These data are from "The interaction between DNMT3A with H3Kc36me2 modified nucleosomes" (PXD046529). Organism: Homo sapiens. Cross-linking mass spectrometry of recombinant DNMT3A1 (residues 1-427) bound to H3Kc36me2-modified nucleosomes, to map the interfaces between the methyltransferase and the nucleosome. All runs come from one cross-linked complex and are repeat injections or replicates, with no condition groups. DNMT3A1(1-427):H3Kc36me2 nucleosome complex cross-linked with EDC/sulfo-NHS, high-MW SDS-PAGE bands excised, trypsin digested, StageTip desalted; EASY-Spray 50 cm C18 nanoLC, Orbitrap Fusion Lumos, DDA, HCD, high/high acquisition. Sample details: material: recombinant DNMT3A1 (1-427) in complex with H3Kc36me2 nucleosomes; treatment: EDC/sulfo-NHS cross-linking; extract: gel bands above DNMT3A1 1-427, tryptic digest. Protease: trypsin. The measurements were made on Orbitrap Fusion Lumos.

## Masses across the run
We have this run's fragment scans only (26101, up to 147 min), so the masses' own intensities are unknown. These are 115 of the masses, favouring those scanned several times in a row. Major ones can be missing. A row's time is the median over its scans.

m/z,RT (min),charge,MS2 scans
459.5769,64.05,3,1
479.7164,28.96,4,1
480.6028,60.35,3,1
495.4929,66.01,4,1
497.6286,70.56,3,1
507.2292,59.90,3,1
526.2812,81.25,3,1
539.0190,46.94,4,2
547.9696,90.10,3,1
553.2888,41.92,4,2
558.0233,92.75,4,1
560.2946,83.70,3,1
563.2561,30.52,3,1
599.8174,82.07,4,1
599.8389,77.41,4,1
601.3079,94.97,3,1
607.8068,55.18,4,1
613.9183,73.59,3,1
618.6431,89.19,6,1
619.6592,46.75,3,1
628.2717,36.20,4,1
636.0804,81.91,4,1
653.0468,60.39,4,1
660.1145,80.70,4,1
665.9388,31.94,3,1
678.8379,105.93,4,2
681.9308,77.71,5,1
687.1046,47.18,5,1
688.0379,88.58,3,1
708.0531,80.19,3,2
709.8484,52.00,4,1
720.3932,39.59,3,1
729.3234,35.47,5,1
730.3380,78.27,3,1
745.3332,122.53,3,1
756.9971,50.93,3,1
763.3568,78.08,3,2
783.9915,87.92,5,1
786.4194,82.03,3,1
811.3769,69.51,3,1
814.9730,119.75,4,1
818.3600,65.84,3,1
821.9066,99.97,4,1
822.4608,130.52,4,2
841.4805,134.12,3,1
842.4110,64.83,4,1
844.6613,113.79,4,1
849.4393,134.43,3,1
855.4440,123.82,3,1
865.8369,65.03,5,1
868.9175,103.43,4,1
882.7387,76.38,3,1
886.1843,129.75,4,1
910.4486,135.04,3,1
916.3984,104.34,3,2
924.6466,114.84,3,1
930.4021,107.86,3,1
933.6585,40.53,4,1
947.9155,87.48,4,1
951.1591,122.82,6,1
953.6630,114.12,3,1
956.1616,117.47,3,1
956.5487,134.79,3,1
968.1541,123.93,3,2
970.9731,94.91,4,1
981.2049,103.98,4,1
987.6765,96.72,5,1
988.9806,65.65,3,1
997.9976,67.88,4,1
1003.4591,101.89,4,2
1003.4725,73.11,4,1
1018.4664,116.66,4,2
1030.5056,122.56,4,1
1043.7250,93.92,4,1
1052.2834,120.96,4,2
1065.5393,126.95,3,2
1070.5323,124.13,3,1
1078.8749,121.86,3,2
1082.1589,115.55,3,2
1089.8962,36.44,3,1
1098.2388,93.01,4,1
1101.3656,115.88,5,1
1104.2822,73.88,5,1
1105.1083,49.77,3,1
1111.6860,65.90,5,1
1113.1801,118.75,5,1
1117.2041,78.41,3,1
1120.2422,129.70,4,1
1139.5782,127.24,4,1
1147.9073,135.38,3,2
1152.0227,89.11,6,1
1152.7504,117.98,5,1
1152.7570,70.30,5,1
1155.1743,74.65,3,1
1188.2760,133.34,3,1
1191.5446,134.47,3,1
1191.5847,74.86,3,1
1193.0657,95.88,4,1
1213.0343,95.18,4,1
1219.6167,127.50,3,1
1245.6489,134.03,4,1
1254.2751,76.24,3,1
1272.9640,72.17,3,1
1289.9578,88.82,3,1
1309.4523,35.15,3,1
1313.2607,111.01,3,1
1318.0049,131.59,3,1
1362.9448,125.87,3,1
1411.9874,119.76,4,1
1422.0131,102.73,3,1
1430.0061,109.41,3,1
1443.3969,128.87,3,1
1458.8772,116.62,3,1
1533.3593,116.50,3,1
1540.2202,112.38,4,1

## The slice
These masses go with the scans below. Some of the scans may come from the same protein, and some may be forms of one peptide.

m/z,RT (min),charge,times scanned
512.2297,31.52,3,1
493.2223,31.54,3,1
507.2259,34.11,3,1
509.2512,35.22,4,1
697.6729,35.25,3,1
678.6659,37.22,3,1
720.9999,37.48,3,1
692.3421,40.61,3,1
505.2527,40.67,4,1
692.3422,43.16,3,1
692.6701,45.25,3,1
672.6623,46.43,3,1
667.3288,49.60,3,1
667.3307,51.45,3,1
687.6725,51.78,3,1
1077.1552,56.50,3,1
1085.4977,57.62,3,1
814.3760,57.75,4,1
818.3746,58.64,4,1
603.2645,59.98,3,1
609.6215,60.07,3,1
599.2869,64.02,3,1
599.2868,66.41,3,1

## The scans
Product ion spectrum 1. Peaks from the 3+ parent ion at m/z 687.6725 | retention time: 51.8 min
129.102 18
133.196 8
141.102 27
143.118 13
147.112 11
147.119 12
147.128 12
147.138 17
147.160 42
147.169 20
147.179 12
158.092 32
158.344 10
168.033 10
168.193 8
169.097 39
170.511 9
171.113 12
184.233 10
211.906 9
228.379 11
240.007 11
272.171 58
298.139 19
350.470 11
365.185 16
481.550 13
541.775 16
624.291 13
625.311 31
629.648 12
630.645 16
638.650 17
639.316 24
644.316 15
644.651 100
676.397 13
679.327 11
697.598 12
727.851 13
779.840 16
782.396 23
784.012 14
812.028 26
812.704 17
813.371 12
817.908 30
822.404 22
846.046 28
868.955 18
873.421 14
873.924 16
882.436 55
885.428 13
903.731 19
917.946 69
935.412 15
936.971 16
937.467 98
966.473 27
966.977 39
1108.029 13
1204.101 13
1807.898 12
Rank 1: GAPAEAGKEQK[Acetyl]ETNIESMK as its M+1 isotope
Match probability: 50%
Lower-ranked matches: GAPAEAGK[Acetyl]EQKETNIESMK as its M+1 isotope (45%)
Localization is not certain.
Peak annotations for the first candidate:
m/z 129.102: y1-H2O
m/z 143.118: imm(K(ac))
m/z 147.112: y1
m/z 298.139: int(PAE)
m/z 365.185: y3
m/z 625.311: y10 2+
m/z 644.651: y17 3+
m/z 782.396: y13 2+
m/z 817.908: y14 2+
m/z 822.404: y7
m/z 873.421: y15-H2O 2+
m/z 873.924: y15-NH3 2+
m/z 882.436: y15 2+
m/z 917.946: y16 2+
m/z 966.473: y17 2+
m/z 966.977: y17 2+ isotope

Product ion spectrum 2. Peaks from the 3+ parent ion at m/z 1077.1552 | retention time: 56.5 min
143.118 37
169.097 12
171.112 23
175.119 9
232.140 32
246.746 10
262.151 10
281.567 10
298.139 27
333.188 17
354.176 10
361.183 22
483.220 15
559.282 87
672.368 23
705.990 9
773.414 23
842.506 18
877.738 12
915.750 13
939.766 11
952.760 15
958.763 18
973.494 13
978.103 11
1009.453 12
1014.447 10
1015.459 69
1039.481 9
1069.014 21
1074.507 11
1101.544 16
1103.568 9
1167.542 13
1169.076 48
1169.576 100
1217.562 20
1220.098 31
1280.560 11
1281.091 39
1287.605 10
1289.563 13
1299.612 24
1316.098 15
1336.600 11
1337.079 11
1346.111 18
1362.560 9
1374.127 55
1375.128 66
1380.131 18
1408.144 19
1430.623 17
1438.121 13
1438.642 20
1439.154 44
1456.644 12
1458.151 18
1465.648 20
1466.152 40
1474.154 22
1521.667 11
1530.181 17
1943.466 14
Rank 1: GGAPAEGEGAAETLPEASRAVEN[Deamidated]GC[Carbamidomethyl]C[Carbamidomethyl]TPKEGR
Match probability: 40%
Lower-ranked matches: other (60%)
Peak annotations:
m/z 175.119: y1
m/z 232.140: y2
m/z 298.139: int(PAE)
m/z 354.176: b5
m/z 361.183: y3
m/z 483.220: b6
m/z 1015.459: y29 3+
m/z 1281.091: y24 2+
m/z 1336.600: y25-H2O 2+
m/z 1374.127: y26 2+
m/z 1438.642: y27 2+
m/z 1439.154: y27 2+ isotope
m/z 1465.648: y28-NH3 2+
m/z 1466.152: y28-NH3 2+ isotope
m/z 1474.154: y28 2+

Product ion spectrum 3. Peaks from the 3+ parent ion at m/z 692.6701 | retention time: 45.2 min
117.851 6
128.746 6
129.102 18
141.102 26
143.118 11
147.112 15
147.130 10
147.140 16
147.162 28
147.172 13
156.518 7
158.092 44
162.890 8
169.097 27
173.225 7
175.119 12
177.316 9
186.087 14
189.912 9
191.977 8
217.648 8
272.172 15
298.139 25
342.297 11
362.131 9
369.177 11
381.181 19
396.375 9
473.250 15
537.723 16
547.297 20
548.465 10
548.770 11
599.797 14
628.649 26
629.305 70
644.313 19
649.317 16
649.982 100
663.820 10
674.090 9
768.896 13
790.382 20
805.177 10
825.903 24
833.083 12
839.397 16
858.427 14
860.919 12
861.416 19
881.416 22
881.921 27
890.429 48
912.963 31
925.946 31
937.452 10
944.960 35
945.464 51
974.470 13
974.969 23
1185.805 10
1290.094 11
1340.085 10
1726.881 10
Rank 1: GAPAEAGK[Acetyl]EQKETNIESM[Oxidation]K
Match probability: 25%
Lower-ranked matches: GAPAEAGKEQK[Acetyl]ETNIESM[Oxidation]K (10%); other (65%)
Localization is not certain.
Peak annotations for the first candidate:
m/z 129.102: y1-H2O
m/z 143.118: imm(K(ac))
m/z 147.112: y1
m/z 298.139: int(PAE)
m/z 369.177: y6 2+
m/z 381.181: y3
m/z 649.982: y17 3+
m/z 790.382: y13 2+
m/z 825.903: y14 2+
m/z 839.397: b16-H2O 2+
m/z 858.427: y15-CH4SO 2+
m/z 881.416: y15-H2O 2+
m/z 881.921: y15-NH3 2+
m/z 890.429: y15 2+
m/z 925.946: y16 2+
m/z 974.470: y17 2+
m/z 974.969: y17 2+ isotope

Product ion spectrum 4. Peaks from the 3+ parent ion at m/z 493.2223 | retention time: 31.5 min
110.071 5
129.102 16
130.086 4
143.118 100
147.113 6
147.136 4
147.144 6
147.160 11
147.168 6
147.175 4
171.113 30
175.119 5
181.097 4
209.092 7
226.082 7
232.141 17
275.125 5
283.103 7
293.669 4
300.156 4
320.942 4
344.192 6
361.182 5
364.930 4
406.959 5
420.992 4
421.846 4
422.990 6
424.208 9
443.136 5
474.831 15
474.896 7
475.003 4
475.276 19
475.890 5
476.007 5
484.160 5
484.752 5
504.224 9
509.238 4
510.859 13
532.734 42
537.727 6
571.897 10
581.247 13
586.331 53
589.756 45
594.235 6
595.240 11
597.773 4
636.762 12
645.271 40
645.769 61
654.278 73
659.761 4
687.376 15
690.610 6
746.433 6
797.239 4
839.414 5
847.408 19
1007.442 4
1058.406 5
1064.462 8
Rank 1: AVENGC[Carbamidomethyl]C[Carbamidomethyl]TPKEGR
Match probability: 99%
Peak annotations:
m/z 143.118: a2
m/z 171.113: b2
m/z 175.119: y1
m/z 181.097: y3 2+
m/z 232.141: y2
m/z 293.669: y5 2+
m/z 300.156: b3
m/z 344.192: y6 2+
m/z 361.182: y3
m/z 424.208: y7 2+
m/z 504.224: y8 2+
m/z 532.734: y9 2+
m/z 581.247: y10-NH3 2+
m/z 586.331: y5
m/z 589.756: y10 2+
m/z 645.271: y11-H2O 2+
m/z 645.769: y11-NH3 2+
m/z 654.278: y11 2+
m/z 687.376: y6
m/z 847.408: y7
m/z 1007.442: y8
m/z 1064.462: y9

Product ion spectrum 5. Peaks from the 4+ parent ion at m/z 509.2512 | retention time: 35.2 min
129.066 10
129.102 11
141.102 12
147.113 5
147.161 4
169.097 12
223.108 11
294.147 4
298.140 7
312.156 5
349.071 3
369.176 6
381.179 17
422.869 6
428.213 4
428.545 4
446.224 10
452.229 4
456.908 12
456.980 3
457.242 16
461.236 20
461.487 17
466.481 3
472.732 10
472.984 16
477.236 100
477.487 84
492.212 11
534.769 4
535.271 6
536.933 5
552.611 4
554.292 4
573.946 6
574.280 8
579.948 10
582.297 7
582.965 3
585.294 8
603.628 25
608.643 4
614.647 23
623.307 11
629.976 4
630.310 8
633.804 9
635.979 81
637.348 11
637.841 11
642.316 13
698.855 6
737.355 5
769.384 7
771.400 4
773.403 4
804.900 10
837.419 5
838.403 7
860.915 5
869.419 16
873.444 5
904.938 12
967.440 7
Rank 1: GAPAEAGKEQKETNIESM[Oxidation]K
Match probability: 99%
Peak annotations:
m/z 129.066: b2
m/z 129.102: y1-H2O
m/z 147.113: y1
m/z 294.147: y2
m/z 298.140: int(PAE)
m/z 312.156: y5 2+
m/z 369.176: y6 2+
m/z 381.179: y3
m/z 446.224: y4-CH4SO
m/z 477.236: y17 4+
m/z 477.487: y17 4+ isotope
m/z 492.212: y4-H2O
m/z 536.933: y14 3+
m/z 554.292: int(PAEAGK)
m/z 579.948: y15 3+
m/z 603.628: y16 3+
m/z 623.307: y5
m/z 635.979: y17 3+
m/z 737.355: y6
m/z 769.384: y13 2+
m/z 804.900: y14 2+
m/z 837.419: y15-CH4SO 2+
m/z 838.403: y7
m/z 860.915: y15-NH3 2+
m/z 869.419: y15 2+
m/z 904.938: y16 2+
m/z 967.440: y8

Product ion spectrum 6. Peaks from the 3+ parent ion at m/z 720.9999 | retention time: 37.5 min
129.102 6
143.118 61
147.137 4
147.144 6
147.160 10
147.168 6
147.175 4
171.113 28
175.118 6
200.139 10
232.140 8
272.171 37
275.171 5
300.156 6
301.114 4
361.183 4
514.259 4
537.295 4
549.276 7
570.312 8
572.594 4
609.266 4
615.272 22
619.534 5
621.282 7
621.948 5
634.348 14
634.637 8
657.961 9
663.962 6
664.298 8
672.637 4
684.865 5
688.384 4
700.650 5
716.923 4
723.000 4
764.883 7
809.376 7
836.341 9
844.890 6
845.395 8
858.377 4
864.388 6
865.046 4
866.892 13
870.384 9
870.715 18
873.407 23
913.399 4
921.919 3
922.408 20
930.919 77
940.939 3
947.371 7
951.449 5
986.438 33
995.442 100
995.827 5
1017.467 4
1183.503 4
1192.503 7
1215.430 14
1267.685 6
Rank 1: AVEN[Deamidated]GC[Carbamidomethyl]C[Carbamidomethyl]TPKEGRGAPAEAGK as its M+1 isotope
Match probability: 90%
Peak annotations:
m/z 129.102: y1-H2O
m/z 143.118: a2
m/z 171.113: b2
m/z 275.171: y3
m/z 300.156: b3
m/z 634.348: y13 2+
m/z 663.962: y19 3+
m/z 664.298: y19 3+ isotope
m/z 684.865: y14 2+
m/z 764.883: y15 2+
m/z 844.890: y16 2+
m/z 845.395: y16 2+ isotope
m/z 870.384: b17-NH3 2+
m/z 873.407: y17 2+
m/z 921.919: y18-H2O 2+
m/z 922.408: y18-NH3 2+
m/z 930.919: y18 2+
m/z 986.438: y19-H2O 2+
m/z 995.442: y19 2+
m/z 1267.685: y13

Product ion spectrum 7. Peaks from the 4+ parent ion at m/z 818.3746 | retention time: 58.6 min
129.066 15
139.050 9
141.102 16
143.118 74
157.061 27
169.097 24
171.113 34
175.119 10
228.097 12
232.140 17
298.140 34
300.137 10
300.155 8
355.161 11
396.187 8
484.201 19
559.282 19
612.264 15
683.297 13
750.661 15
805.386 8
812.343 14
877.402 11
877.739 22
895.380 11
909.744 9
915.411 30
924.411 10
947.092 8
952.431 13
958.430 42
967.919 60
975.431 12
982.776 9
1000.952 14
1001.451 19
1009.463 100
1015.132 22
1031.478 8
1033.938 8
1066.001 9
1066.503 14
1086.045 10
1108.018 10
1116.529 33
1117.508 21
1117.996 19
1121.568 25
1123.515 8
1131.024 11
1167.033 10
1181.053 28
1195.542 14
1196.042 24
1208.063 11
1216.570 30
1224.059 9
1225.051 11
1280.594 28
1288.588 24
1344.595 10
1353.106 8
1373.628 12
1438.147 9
Rank 1: [Acetyl]-GGAPAEGEGAAETLPEASRAVENGC[Carbamidomethyl]C[Carbamidomethyl]TPKEGR
Match probability: 35%
Lower-ranked matches: other (65%)
Peak annotations:
m/z 129.066: a2
m/z 139.050: b2-H2O
m/z 157.061: b2
m/z 175.119: y1
m/z 228.097: b3
m/z 232.140: y2
m/z 298.140: int(PAE)
m/z 300.155: int(AVE)
m/z 355.161: int(PAEG)
m/z 396.187: b5
m/z 484.201: int(PAEGE)
m/z 952.431: y17-NH3 2+
m/z 982.776: y28 3+
m/z 1000.952: y18-NH3 2+
m/z 1001.451: y18-NH3 2+ isotope
m/z 1009.463: y18 2+
m/z 1015.132: y29 3+
m/z 1066.001: y19 2+
m/z 1066.503: y19 2+ isotope
m/z 1108.018: y20-NH3 2+
m/z 1116.529: y20 2+
m/z 1123.515: b24-H2O 2+
m/z 1181.053: y21 2+
m/z 1208.063: y22-NH3 2+
m/z 1216.570: y22 2+
m/z 1280.594: y24 2+
m/z 1373.628: y26 2+
m/z 1438.147: y27 2+

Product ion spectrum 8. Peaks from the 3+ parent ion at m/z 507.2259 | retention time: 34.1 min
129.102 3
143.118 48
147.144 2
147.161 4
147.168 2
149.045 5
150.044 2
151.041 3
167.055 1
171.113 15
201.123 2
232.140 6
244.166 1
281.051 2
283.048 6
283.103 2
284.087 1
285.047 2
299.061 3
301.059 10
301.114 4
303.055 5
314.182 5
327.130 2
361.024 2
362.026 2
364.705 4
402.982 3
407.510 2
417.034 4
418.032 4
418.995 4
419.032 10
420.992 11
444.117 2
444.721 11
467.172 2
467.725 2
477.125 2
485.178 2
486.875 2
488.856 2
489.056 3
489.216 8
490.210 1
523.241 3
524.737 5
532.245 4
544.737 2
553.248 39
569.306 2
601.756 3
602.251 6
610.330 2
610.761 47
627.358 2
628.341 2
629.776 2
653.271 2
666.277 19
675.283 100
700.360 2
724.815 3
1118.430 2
Rank 1: no peptide assigned

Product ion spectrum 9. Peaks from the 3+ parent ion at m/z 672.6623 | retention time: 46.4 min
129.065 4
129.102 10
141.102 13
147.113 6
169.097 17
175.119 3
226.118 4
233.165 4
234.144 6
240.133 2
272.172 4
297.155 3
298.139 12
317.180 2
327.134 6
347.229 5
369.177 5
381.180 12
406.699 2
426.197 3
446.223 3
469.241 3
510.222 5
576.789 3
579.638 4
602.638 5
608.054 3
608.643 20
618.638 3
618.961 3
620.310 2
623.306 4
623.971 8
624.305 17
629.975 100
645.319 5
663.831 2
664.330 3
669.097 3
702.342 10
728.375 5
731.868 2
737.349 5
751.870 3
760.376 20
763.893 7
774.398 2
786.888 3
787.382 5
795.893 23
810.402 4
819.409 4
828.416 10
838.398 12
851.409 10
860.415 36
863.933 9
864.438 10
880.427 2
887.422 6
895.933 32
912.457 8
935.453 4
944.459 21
Rank 1: GAPAEAGKE[Dehydrated]QKETNIESM[Oxidation]K
Match probability: 40%
Lower-ranked matches: GAPAEAGKEQKE[Dehydrated]TNIESM[Oxidation]K (40%); other (20%)
Localization is not certain.
Peak annotations for the first candidate:
m/z 129.065: b2
m/z 129.102: y1-H2O
m/z 141.102: int(AP-CO)
m/z 147.113: y1
m/z 169.097: int(AP)
m/z 226.118: b3
m/z 240.133: int(KE[Dehydrated])
m/z 297.155: b4
m/z 298.139: int(PAE)
m/z 317.180: y3-CH4SO
m/z 369.177: y6 2+
m/z 381.180: y3
m/z 426.197: b5
m/z 446.223: y4-CH4SO
m/z 510.222: y4
m/z 623.306: y5
m/z 629.975: y17 3+
m/z 728.375: y13-CH4SO 2+
m/z 731.868: y12 2+
m/z 737.349: y6
m/z 760.376: y13 2+
m/z 763.893: y14-CH4SO 2+
m/z 774.398: y7-CH4SO
m/z 786.888: y14-H2O 2+
m/z 787.382: y14-NH3 2+
m/z 795.893: y14 2+
m/z 828.416: y15-CH4SO 2+
m/z 838.398: y7
m/z 851.409: y15-H2O 2+
m/z 860.415: y15 2+
m/z 863.933: y16-CH4SO 2+
m/z 864.438: y16-CH4SO 2+ isotope
m/z 887.422: y16-NH3 2+
m/z 895.933: y16 2+
m/z 912.457: y17-CH4SO 2+
m/z 944.459: y17 2+

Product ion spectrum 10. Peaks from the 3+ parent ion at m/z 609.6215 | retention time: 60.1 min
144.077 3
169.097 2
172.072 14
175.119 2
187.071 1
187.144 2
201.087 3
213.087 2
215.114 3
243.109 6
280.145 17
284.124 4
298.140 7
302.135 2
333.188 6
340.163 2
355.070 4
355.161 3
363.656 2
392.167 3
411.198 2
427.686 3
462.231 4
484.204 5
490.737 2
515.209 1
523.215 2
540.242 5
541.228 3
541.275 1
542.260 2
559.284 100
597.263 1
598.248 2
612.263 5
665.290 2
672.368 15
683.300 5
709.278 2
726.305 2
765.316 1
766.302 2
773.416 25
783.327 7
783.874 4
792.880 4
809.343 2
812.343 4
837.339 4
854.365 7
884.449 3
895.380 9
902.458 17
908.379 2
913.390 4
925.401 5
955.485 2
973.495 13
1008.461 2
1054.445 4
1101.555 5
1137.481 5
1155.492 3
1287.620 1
Rank 1: [Carbamidomethyl]-GGAPAEGEGAAETLPEASR
Match probability: 55%
Lower-ranked matches: other (45%)
Peak annotations:
m/z 144.077: a2
m/z 169.097: int(AP)
m/z 172.072: b2
m/z 175.119: y1
m/z 187.071: int(EG)
m/z 201.087: int(AE)
m/z 215.114: a3
m/z 243.109: b3
m/z 280.145: y5 2+
m/z 284.124: int(AET-H2O)
m/z 298.140: int(PAE)
m/z 302.135: int(AET)
m/z 333.188: y3
m/z 340.163: b4
m/z 355.161: int(PAEG)
m/z 411.198: b5
m/z 462.231: y4
m/z 484.204: int(PAEGE)
m/z 540.242: b6
m/z 541.228: int(PAEGEG)
m/z 541.275: y5-H2O
m/z 542.260: y5-NH3
m/z 559.284: y5
m/z 597.263: b7
m/z 672.368: y6
m/z 726.305: b8
m/z 765.316: b9-H2O
m/z 773.416: y7
m/z 783.327: b9
m/z 783.874: y16-H2O 2+
m/z 792.880: y16 2+
m/z 854.365: b10
m/z 884.449: y8-H2O
m/z 902.458: y8
m/z 925.401: b11
m/z 955.485: y9-H2O
m/z 973.495: y9
m/z 1054.445: b12
m/z 1101.555: y11
m/z 1137.481: b13-H2O
m/z 1155.492: b13
m/z 1287.620: y13

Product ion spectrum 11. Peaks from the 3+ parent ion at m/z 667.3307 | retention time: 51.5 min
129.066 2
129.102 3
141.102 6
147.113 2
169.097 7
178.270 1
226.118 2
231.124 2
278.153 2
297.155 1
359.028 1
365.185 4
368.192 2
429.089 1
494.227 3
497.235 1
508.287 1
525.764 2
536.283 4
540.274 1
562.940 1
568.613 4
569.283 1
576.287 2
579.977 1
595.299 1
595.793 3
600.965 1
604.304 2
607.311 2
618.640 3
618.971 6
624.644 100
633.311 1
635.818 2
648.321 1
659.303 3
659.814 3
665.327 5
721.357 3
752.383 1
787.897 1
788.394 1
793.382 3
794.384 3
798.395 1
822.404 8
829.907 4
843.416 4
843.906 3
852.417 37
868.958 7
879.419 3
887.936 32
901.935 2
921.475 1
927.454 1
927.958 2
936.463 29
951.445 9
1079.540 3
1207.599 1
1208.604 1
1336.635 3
Relative to scan 5, the neutral mass is about 34.01 Da lighter. Shared peaks include scan 5's b2 and y1. Shifted by that mass, divided by the ion's charge: that scan's y13 2+ to 752.383, y14 2+ to 787.897, y15 2+ to 852.417, y16 2+ to 887.936, y17 3+ to 624.644.
Rank 1: GAPAEAGKE[Dehydrated]QKETNIESMK
Match probability: 85%
Lower-ranked matches: other (15%)
Peak annotations:
m/z 129.066: b2
m/z 129.102: y1-H2O
m/z 141.102: int(AP-CO)
m/z 147.113: y1
m/z 169.097: int(AP)
m/z 226.118: b3
m/z 278.153: y2
m/z 297.155: b4
m/z 365.185: y3
m/z 368.192: int(KE[Dehydrated]Q)
m/z 494.227: y4
m/z 497.235: b6
m/z 540.274: y9 2+
m/z 595.299: y10-H2O 2+
m/z 595.793: y10-NH3 2+
m/z 604.304: y10 2+
m/z 607.311: y5
m/z 624.644: y17 3+
m/z 648.321: y18 3+
m/z 659.814: y11 2+
m/z 665.327: b8-NH3
m/z 721.357: y6
m/z 752.383: y13 2+
m/z 787.897: y14 2+
m/z 788.394: y14 2+ isotope
m/z 793.382: b9
m/z 794.384: b9 isotope
m/z 822.404: y7
m/z 843.416: y15-H2O 2+
m/z 843.906: y15-NH3 2+
m/z 852.417: y15 2+
m/z 879.419: y16-NH3 2+
m/z 887.936: y16 2+
m/z 927.958: y17-NH3 2+
m/z 936.463: y17 2+
m/z 951.445: y8
m/z 1079.540: y9
m/z 1207.599: y10
m/z 1208.604: y10 isotope

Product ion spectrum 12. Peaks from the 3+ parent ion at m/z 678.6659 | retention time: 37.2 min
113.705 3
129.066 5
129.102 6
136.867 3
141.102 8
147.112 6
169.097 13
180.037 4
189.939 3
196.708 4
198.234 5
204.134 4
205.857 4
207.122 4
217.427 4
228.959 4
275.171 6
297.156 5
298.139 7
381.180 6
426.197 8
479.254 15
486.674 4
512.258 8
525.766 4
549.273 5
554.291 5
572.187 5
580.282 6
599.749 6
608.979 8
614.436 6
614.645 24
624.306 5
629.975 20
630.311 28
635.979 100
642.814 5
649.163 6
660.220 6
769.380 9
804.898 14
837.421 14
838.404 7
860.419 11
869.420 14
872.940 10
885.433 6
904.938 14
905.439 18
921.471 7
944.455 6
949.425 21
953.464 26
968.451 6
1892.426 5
The same neutral mass as scan 5, at another charge, but 2 min later. The peaks in common include that scan's y1, y3, y7, y13 2+, y14 2+, y15 2+, y16 2+ and y17 3+.
Rank 1: GAPAEAGKEQKETNIESM[Oxidation]K
Match probability: 90%
Peak annotations:
m/z 129.066: b2
m/z 129.102: y1-H2O
m/z 147.112: y1
m/z 297.156: b4
m/z 298.139: int(PAE)
m/z 381.180: y3
m/z 426.197: b5
m/z 525.766: b11-NH3 2+
m/z 554.291: int(PAEAGK)
m/z 635.979: y17 3+
m/z 769.380: y13 2+
m/z 804.898: y14 2+
m/z 837.421: y15-CH4SO 2+
m/z 838.404: y7
m/z 860.419: y15-H2O 2+
m/z 869.420: y15 2+
m/z 872.940: y16-CH4SO 2+
m/z 904.938: y16 2+
m/z 905.439: y16 2+ isotope
m/z 921.471: y17-CH4SO 2+
m/z 949.425: y8-H2O
m/z 953.464: y17 2+

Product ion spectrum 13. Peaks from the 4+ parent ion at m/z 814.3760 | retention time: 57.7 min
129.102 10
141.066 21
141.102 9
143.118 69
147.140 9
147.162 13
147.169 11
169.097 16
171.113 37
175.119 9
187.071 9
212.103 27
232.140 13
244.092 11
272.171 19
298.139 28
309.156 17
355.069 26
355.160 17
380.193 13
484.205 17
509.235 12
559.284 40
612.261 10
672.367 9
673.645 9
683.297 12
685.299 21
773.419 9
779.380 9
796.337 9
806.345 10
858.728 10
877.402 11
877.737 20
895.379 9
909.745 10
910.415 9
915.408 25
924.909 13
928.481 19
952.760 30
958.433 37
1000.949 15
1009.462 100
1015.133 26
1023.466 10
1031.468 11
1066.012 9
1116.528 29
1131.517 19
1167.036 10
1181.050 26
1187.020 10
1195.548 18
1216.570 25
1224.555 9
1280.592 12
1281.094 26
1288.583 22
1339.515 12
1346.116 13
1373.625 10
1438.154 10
Rank 1: [Delta:H(2)C(2)]-GGAPAEGEGAAETLPEASRAVENGC[Carbamidomethyl]C[Carbamidomethyl]TPKEGR
Match probability: 40%
Lower-ranked matches: other (60%)
Peak annotations:
m/z 141.066: b2
m/z 175.119: y1
m/z 212.103: b3
m/z 232.140: y2
m/z 244.092: int(GEG)
m/z 298.139: int(PAE)
m/z 309.156: b4
m/z 355.160: int(PAEG)
m/z 380.193: b5
m/z 484.205: int(PAEGE)
m/z 509.235: b6
m/z 1000.949: y18-NH3 2+
m/z 1009.462: y18 2+
m/z 1015.133: y29 3+
m/z 1066.012: y19 2+
m/z 1116.528: y20 2+
m/z 1181.050: y21 2+
m/z 1195.548: b25-H2O 2+
m/z 1216.570: y22 2+
m/z 1280.592: y24 2+
m/z 1281.094: y24 2+ isotope
m/z 1373.625: y26 2+
m/z 1438.154: y27 2+

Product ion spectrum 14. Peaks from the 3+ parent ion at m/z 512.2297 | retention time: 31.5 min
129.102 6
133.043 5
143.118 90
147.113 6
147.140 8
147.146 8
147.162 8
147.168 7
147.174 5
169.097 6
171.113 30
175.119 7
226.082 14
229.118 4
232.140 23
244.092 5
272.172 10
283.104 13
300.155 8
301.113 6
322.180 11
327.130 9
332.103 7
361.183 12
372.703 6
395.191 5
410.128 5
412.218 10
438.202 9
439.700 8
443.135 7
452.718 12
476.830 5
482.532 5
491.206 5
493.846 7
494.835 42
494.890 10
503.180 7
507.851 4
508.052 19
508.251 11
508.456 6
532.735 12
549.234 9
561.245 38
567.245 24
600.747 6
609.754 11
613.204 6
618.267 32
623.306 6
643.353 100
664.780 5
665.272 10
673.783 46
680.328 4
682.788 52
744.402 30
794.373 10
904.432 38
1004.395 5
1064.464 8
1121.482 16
Relative to scan 4, this peptide measures about 57.02 Da heavier. The peaks in common include that scan's b2, b3, y1, y2 and y3. Moved by the same mass, divided by the ion's charge: scan 4's y5 to 643.353, y5 2+ to 322.180, y6 to 744.402, y6 2+ to 372.703, y7 to 904.432.
Rank 1: AVENGC[Carbamidomethyl]C[Carbamidomethyl]TPK[Carbamidomethyl]EGR
Match probability: 75%
Lower-ranked matches: other (25%)
Peak annotations:
m/z 133.043: imm(C(cam))
m/z 143.118: a2
m/z 171.113: b2
m/z 175.119: y1
m/z 226.082: int(EN-H2O)
m/z 229.118: int(VE)
m/z 232.140: y2
m/z 244.092: int(EN)
m/z 283.104: int(ENG-H2O)
m/z 300.155: b3
m/z 301.113: int(ENG)
m/z 322.180: y5 2+
m/z 332.103: int(NGC[Carbamidomethyl])
m/z 361.183: y3
m/z 372.703: y6 2+
m/z 412.218: int(PK[Carbamidomethyl]E)
m/z 452.718: y7 2+
m/z 532.735: y8 2+
m/z 561.245: y9 2+
m/z 609.754: y10-NH3 2+
m/z 618.267: y10 2+
m/z 643.353: y5
m/z 673.783: y11-H2O 2+
m/z 682.788: y11 2+
m/z 744.402: y6
m/z 904.432: y7
m/z 1064.464: y8
m/z 1121.482: y9

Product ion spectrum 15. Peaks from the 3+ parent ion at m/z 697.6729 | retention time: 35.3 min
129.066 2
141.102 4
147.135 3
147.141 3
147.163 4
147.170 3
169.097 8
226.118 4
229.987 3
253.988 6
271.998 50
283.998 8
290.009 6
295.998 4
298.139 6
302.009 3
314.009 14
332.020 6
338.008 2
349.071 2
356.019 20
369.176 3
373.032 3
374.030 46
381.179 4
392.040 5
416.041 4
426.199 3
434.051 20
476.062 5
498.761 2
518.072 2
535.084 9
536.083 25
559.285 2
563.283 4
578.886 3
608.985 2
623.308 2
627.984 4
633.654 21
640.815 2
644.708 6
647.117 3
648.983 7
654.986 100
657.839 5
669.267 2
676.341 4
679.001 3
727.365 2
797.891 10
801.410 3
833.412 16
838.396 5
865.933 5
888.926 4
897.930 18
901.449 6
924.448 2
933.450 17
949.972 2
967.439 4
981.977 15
Relative to scan 12, this peptide measures about 57.02 Da heavier. The peaks in common include that scan's b2, b5, y3 and y7. Moved by the same mass, divided by the ion's charge: scan 12's y13 2+ to 797.891, y14 2+ to 833.412, y15 2+ to 897.930, y16 2+ to 933.450, y17 2+ to 981.977.
Rank 1: GAPAEAGKEQK[Carbamidomethyl]ETNIESM[Oxidation]K
Match probability: 55%
Lower-ranked matches: GAPAEAGK[Carbamidomethyl]EQKETNIESM[Oxidation]K (10%); GAPAEAGKE[Carbamidomethyl]QKETNIESM[Oxidation]K (5%); other (30%)
Localization is not certain.
Peak annotations for the first candidate:
m/z 129.066: b2
m/z 226.118: b3
m/z 369.176: y6 2+
m/z 381.179: y3
m/z 426.199: b5
m/z 623.308: y5
m/z 640.815: y10 2+
m/z 654.986: y17 3+
m/z 676.341: precursor-CH4SO 3+
m/z 797.891: y13 2+
m/z 801.410: y14-CH4SO 2+
m/z 833.412: y14 2+
m/z 838.396: y7
m/z 865.933: y15-CH4SO 2+
m/z 888.926: y15-H2O 2+
m/z 897.930: y15 2+
m/z 901.449: y16-CH4SO 2+
m/z 924.448: y16-H2O 2+
m/z 933.450: y16 2+
m/z 949.972: y17-CH4SO 2+
m/z 967.439: y8
m/z 981.977: y17 2+

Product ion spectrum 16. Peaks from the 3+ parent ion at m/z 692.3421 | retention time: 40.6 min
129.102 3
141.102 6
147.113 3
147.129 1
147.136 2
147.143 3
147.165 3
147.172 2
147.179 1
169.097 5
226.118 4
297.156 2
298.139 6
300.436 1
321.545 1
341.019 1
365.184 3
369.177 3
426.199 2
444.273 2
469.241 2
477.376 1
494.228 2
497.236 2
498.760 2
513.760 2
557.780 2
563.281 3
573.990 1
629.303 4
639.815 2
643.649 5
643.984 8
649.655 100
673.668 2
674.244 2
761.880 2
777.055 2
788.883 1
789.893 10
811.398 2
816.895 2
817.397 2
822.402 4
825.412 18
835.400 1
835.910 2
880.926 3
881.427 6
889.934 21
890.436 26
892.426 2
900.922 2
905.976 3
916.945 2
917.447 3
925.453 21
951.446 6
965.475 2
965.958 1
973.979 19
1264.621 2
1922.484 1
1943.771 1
Against scan 12, the neutral mass is about 41.03 Da heavier. The peaks in common include that scan's b4, b5 and y1. Moved by the same mass, divided by the ion's charge: scan 12's y13 2+ to 789.893, y14 2+ to 825.412, y15 2+ to 889.934, y16 2+ to 925.453, y17 2+ to 973.979.
Rank 1: GAPAEAGKEQK[Carbamidomethyl]ETNIESMK
Match probability: 70%
Lower-ranked matches: other (30%)
Peak annotations:
m/z 129.102: y1-H2O
m/z 141.102: int(AP-CO)
m/z 147.113: y1
m/z 169.097: int(AP)
m/z 226.118: b3
m/z 297.156: b4
m/z 298.139: int(PAE)
m/z 365.184: y3
m/z 369.177: int(APAE)
m/z 426.199: b5
m/z 469.241: a6
m/z 494.228: y4
m/z 497.236: b6
m/z 649.655: y17 3+
m/z 789.893: y13 2+
m/z 811.398: b9
m/z 816.895: y14-NH3 2+
m/z 817.397: y14-NH3 2+ isotope
m/z 822.402: y7
m/z 825.412: y14 2+
m/z 880.926: y15-H2O 2+
m/z 881.427: y15-NH3 2+
m/z 889.934: y15 2+
m/z 890.436: b17-H2O 2+
m/z 916.945: y16-NH3 2+
m/z 917.447: y16-NH3 2+ isotope
m/z 925.453: y16 2+
m/z 951.446: y8
m/z 965.475: y17-NH3 2+
m/z 973.979: y17 2+
m/z 1264.621: y10

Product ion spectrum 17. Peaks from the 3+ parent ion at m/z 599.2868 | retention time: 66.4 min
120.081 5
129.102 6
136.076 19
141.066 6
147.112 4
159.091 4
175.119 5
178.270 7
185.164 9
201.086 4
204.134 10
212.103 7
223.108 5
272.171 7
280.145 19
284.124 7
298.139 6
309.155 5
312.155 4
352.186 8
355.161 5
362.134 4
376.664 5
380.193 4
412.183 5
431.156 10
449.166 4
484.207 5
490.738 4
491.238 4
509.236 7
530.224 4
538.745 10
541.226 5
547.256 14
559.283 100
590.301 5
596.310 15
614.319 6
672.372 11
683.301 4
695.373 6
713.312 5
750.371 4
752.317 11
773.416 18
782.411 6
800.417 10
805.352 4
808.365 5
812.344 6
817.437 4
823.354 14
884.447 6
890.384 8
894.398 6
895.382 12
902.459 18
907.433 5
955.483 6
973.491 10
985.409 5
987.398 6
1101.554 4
Rank 1: [Delta:H(2)C(2)]-GGAPAEGEGAAETLPEASR
Match probability: 85%
Lower-ranked matches: other (15%)
Peak annotations:
m/z 141.066: b2
m/z 175.119: y1
m/z 201.086: int(AE)
m/z 212.103: b3
m/z 223.108: y4-NH3 2+
m/z 280.145: y5 2+
m/z 298.139: int(PAE)
m/z 309.155: b4
m/z 355.161: int(PAEG)
m/z 380.193: b5
m/z 484.207: int(PAEGE)
m/z 509.236: b6
m/z 541.226: int(PAEGEG)
m/z 559.283: y5
m/z 672.372: y6
m/z 752.317: b9
m/z 773.416: y7
m/z 805.352: b10-H2O
m/z 823.354: b10
m/z 884.447: y8-H2O
m/z 894.398: b11
m/z 902.459: y8
m/z 955.483: y9-H2O
m/z 973.491: y9
m/z 1101.554: y11

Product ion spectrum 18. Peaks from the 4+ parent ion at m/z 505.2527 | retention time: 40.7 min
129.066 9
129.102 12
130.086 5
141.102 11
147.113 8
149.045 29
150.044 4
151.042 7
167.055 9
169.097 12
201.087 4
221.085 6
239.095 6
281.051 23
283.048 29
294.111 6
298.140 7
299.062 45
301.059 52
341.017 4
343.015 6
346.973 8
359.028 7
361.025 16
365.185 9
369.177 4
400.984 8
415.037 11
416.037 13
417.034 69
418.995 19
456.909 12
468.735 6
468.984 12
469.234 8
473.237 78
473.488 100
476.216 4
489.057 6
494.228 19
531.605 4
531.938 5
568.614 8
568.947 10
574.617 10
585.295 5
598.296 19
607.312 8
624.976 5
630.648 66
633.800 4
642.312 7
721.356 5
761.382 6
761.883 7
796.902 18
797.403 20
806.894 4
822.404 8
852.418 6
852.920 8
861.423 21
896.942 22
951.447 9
Compared with scan 5, the neutral mass is about 15.99 Da lighter. Recurring here: that scan's b2 and y1. Moved by the same mass: that scan's y3 to 365.185, y5 to 607.312, y6 to 721.356, y7 to 822.404, y8 to 951.447.
Rank 1: GAPAEAGKEQKETNIESMK
Match probability: 99%
Peak annotations:
m/z 129.066: b2
m/z 129.102: y1-H2O
m/z 130.086: y1-NH3
m/z 147.113: y1
m/z 298.140: int(PAE)
m/z 365.185: y3
m/z 369.177: int(APAE)
m/z 473.237: y17 4+
m/z 473.488: y17 4+ isotope
m/z 476.216: y4-H2O
m/z 494.228: y4
m/z 531.605: y14 3+
m/z 531.938: y14 3+ isotope
m/z 574.617: y15 3+
m/z 598.296: y16 3+
m/z 607.312: y5
m/z 630.648: y17 3+
m/z 721.356: y6
m/z 761.382: y13 2+
m/z 761.883: y13 2+ isotope
m/z 796.902: y14 2+
m/z 797.403: y14 2+ isotope
m/z 822.404: y7
m/z 852.418: y15-H2O 2+
m/z 852.920: y15-H2O 2+ isotope
m/z 861.423: y15 2+
m/z 896.942: y16 2+
m/z 951.447: y8

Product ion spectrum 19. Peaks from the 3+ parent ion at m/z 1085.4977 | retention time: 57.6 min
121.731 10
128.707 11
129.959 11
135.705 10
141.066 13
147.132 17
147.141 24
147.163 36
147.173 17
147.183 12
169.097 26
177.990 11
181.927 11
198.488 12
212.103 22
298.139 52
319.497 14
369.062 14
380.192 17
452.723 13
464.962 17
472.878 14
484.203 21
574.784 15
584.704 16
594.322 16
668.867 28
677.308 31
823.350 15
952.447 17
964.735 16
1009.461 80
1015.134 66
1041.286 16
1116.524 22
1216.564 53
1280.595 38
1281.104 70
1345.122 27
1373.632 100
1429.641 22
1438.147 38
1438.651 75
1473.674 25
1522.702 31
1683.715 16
Rank 1: [Delta:H(2)C(2)]-GGAPAEGEGAAETLPEASRAVENGC[Carbamidomethyl]C[Carbamidomethyl]TPKEGR
Match probability: 35%
Lower-ranked matches: other (65%)
Peak annotations:
m/z 141.066: b2
m/z 169.097: int(AP)
m/z 212.103: b3
m/z 298.139: int(PAE)
m/z 380.192: b5
m/z 484.203: int(PAEGE)
m/z 823.350: b10
m/z 1009.461: y18 2+
m/z 1015.134: y29 3+
m/z 1116.524: y20 2+
m/z 1216.564: y22 2+
m/z 1280.595: y24 2+
m/z 1281.104: y24 2+ isotope
m/z 1345.122: y25 2+
m/z 1373.632: y26 2+
m/z 1429.641: y27-NH3 2+
m/z 1438.147: y27 2+
m/z 1438.651: b29-H2O 2+
m/z 1473.674: y28 2+

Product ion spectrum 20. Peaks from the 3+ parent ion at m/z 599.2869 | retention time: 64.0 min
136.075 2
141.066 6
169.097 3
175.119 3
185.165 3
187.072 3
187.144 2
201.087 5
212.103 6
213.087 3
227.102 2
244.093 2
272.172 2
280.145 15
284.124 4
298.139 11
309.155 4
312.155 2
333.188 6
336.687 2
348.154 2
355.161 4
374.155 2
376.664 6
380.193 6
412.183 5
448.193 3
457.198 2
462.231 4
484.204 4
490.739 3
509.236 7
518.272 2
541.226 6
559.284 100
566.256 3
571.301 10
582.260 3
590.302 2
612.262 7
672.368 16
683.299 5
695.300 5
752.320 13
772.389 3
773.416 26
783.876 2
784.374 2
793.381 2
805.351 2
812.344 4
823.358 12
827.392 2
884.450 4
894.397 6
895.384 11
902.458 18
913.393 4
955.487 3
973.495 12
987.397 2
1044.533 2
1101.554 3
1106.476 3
Same precursor as scan 17, but 2 min earlier. The peaks in common include scan 17's y1, y5, y5 2+, y6, y7, y8, y9 and y11.
Rank 1: [Delta:H(2)C(2)]-GGAPAEGEGAAETLPEASR
Match probability: 85%
Lower-ranked matches: other (15%)
Peak annotations:
m/z 141.066: b2
m/z 169.097: int(AP)
m/z 175.119: y1
m/z 187.072: int(EG)
m/z 201.087: int(AE)
m/z 212.103: b3
m/z 227.102: int(PE)
m/z 244.093: int(GEG)
m/z 280.145: y5 2+
m/z 298.139: int(PAE)
m/z 309.155: b4
m/z 333.188: y3
m/z 336.687: y6 2+
m/z 355.161: int(PAEG)
m/z 380.193: b5
m/z 462.231: y4
m/z 484.204: int(PAEGE)
m/z 509.236: b6
m/z 541.226: int(PAEGEG)
m/z 559.284: y5
m/z 566.256: b7
m/z 672.368: y6
m/z 695.300: b8
m/z 752.320: b9
m/z 773.416: y7
m/z 783.876: y16-H2O 2+
m/z 784.374: y16-H2O 2+ isotope
m/z 805.351: b10-H2O
m/z 823.358: b10
m/z 884.450: y8-H2O
m/z 894.397: b11
m/z 902.458: y8
m/z 955.487: y9-H2O
m/z 973.495: y9
m/z 1044.533: y10
m/z 1101.554: y11
m/z 1106.476: b13-H2O

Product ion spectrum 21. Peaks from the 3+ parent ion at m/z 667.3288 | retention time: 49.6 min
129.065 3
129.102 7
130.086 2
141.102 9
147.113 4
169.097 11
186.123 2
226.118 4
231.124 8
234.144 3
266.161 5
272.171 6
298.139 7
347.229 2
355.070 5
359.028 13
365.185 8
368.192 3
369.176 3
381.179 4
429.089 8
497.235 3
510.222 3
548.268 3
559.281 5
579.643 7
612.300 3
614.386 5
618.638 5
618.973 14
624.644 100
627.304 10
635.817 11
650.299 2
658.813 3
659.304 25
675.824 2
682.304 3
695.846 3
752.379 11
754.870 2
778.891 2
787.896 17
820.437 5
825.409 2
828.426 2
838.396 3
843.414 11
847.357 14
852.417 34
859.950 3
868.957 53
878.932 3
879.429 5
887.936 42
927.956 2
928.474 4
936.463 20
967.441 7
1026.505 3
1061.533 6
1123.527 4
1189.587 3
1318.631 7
Rank 1: GAPAEAGKEQKETNIE[Dehydrated]SMK
Match probability: 30%
Lower-ranked matches: GAPAEAGKEQKE[Dehydrated]TNIESMK (30%); GAPAEAGKEQKET[Dehydrated]NIESMK (20%); other (20%)
Localization is not certain.
Peak annotations for the first candidate:
m/z 129.065: b2
m/z 129.102: y1-H2O
m/z 130.086: y1-NH3
m/z 147.113: y1
m/z 226.118: b3
m/z 298.139: int(PAE)
m/z 365.185: y3
m/z 369.176: int(APAE)
m/z 497.235: b6
m/z 624.644: y17 3+
m/z 752.379: y13 2+
m/z 778.891: y14-H2O 2+
m/z 787.896: y14 2+
m/z 843.414: y15-H2O 2+
m/z 852.417: y15 2+
m/z 878.932: y16-H2O 2+
m/z 879.429: y16-NH3 2+
m/z 887.936: y16 2+
m/z 927.956: y17-NH3 2+
m/z 936.463: y17 2+
m/z 1061.533: y9
m/z 1189.587: y10
m/z 1318.631: y11

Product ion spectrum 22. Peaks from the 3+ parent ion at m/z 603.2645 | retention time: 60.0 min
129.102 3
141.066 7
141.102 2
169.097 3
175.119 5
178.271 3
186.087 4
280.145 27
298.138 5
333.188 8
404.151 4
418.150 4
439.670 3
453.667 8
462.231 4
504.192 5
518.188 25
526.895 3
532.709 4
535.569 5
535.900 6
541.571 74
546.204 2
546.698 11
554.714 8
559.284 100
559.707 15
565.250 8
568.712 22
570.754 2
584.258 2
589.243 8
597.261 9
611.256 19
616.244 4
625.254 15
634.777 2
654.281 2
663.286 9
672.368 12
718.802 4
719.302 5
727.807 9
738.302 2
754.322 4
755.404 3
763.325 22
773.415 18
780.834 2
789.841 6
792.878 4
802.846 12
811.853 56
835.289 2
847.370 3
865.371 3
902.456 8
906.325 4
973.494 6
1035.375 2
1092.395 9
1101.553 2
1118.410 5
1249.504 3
Against scan 20, the neutral mass is about 11.93 Da heavier. The peaks in common include scan 20's y4, y5, y5 2+, y6, y7, y8, y9 and y11. Shifted by that mass: that scan's b10 to 835.289, b11 to 906.325.
Rank 1: GGAPAEGEGAAETLPEASR and a calcium ion in place of two protons (+37.947 Da), position not fixed by the fragments
Match probability: 90%
Peak annotations:
m/z 141.102: int(AP-CO)
m/z 169.097: int(AP)
m/z 175.119: y1
m/z 186.087: b3
m/z 280.145: y5 2+
m/z 298.138: int(PAE)
m/z 333.188: y3
m/z 462.231: y4
m/z 541.571: y16 3+
m/z 559.284: y5
m/z 565.250: y17 3+
m/z 584.258: y18 3+
m/z 597.261: precursor-H2O 3+
m/z 634.777: y12 2+
m/z 654.281: y13-H2O 2+
m/z 663.286: y13 2+
m/z 672.368: y6
m/z 718.802: y14-H2O 2+
m/z 719.302: y14-H2O 2+ isotope
m/z 727.807: y14 2+
m/z 754.322: y15-H2O 2+
m/z 755.404: y7-H2O
m/z 763.325: y15 2+
m/z 773.415: y7
m/z 802.846: y16-H2O 2+
m/z 811.853: y16 2+
m/z 835.289: b10
m/z 847.370: y17 2+
m/z 902.456: y8
m/z 906.325: b11
m/z 973.494: y9
m/z 1035.375: b12
m/z 1101.553: y11
m/z 1118.410: b13-H2O
m/z 1249.504: b14

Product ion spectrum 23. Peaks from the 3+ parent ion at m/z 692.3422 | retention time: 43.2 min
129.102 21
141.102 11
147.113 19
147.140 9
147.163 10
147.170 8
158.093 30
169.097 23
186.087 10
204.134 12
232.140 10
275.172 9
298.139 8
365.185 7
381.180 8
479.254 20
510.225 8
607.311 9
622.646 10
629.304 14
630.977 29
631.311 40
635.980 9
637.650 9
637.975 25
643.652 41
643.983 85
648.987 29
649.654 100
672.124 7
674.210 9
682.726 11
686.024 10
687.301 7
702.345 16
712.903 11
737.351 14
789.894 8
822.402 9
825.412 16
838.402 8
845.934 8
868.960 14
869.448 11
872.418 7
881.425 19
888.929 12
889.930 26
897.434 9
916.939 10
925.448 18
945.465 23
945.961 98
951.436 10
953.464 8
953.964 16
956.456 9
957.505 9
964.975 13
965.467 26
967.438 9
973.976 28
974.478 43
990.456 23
Rank 1: GAPAEAGKEQK[Carbamidomethyl]ETNIESMK
Match probability: 30%
Lower-ranked matches: GAPAEAGK[Carbamidomethyl]EQKETNIESMK (25%); GAPAEAGKEQKE[Carbamidomethyl]TNIESMK (10%); GAPAEAGKE[Carbamidomethyl]QKETNIESMK (10%); other (25%)
Localization is not certain.
Peak annotations for the first candidate:
m/z 129.102: y1-H2O
m/z 147.113: y1
m/z 365.185: y3
m/z 607.311: y5
m/z 649.654: y17 3+
m/z 789.894: y13 2+
m/z 822.402: y7
m/z 825.412: y14 2+
m/z 881.425: y15-NH3 2+
m/z 889.930: y15 2+
m/z 916.939: y16-NH3 2+
m/z 925.448: y16 2+
m/z 951.436: y8
m/z 964.975: y17-H2O 2+
m/z 965.467: y17-NH3 2+
m/z 973.976: y17 2+
m/z 974.478: y17 2+ isotope

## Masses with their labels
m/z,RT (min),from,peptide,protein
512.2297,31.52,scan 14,AVENGC[Carbamidomethyl]C[Carbamidomethyl]TPK[Carbamidomethyl]EGR (uncertain),"DNMT3A, if the peptide is right"
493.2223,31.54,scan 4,AVENGC[Carbamidomethyl]C[Carbamidomethyl]TPKEGR,DNMT3A
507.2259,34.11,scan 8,unknown,-
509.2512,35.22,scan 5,GAPAEAGKEQKETNIESM[Oxidation]K,DNMT3A
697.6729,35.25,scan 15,GAPAEAGKEQK[Carbamidomethyl]ETNIESM[Oxidation]K (uncertain),"DNMT3A, if the peptide is right"
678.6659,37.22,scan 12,GAPAEAGKEQKETNIESM[Oxidation]K,DNMT3A
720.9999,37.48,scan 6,AVEN[Deamidated]GC[Carbamidomethyl]C[Carbamidomethyl]TPKEGRGAPAEAGK as its M+1 isotope,DNMT3A
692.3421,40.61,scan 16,GAPAEAGKEQK[Carbamidomethyl]ETNIESMK (uncertain),"DNMT3A, if the peptide is right"
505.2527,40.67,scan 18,GAPAEAGKEQKETNIESMK,DNMT3A
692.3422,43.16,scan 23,GAPAEAGKEQK[Carbamidomethyl]ETNIESMK (only a guess),"DNMT3A, if the peptide is right"
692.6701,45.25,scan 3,GAPAEAGK[Acetyl]EQKETNIESM[Oxidation]K (only a guess),"DNMT3A, if the peptide is right"
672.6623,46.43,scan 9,GAPAEAGKE[Dehydrated]QKETNIESM[Oxidation]K (only a guess),"DNMT3A, if the peptide is right"
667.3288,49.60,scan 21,GAPAEAGKEQKETNIE[Dehydrated]SMK (site uncertain),DNMT3A
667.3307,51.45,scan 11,GAPAEAGKE[Dehydrated]QKETNIESMK,DNMT3A
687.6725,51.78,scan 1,GAPAEAGKEQK[Acetyl]ETNIESMK as its M+1 isotope (site uncertain),DNMT3A
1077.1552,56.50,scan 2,GGAPAEGEGAAETLPEASRAVEN[Deamidated]GC[Carbamidomethyl]C[Carbamidomethyl]TPKEGR (only a guess),"DNMT3A, if the peptide is right"
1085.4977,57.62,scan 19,[Delta:H(2)C(2)]-GGAPAEGEGAAETLPEASRAVENGC[Carbamidomethyl]C[Carbamidomethyl]TPKEGR (only a guess),"DNMT3A, if the peptide is right"
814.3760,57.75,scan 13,[Delta:H(2)C(2)]-GGAPAEGEGAAETLPEASRAVENGC[Carbamidomethyl]C[Carbamidomethyl]TPKEGR (only a guess),"DNMT3A, if the peptide is right"
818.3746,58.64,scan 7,[Acetyl]-GGAPAEGEGAAETLPEASRAVENGC[Carbamidomethyl]C[Carbamidomethyl]TPKEGR (only a guess),"DNMT3A, if the peptide is right"
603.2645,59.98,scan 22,GGAPAEGEGAAETLPEASR + a calcium ion in place of two protons (+37.947 Da) (site open),DNMT3A
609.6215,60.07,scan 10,[Carbamidomethyl]-GGAPAEGEGAAETLPEASR (uncertain),"DNMT3A, if the peptide is right"
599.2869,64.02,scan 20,[Delta:H(2)C(2)]-GGAPAEGEGAAETLPEASR,DNMT3A
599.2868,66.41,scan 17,[Delta:H(2)C(2)]-GGAPAEGEGAAETLPEASR,DNMT3A

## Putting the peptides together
- Scans 1, 4, 5, 6, 11, 12, 17, 18, 20, 21 and 22: 4 peptides of DNA (cytosine-5)-methyltransferase 3A (DNMT3A, Q9Y6K1). These scans cover residues 112-162 of its 912 residues. Scans 2, 3, 7, 9, 10, 13, 14, 15, 16, 19 and 23 may belong here too.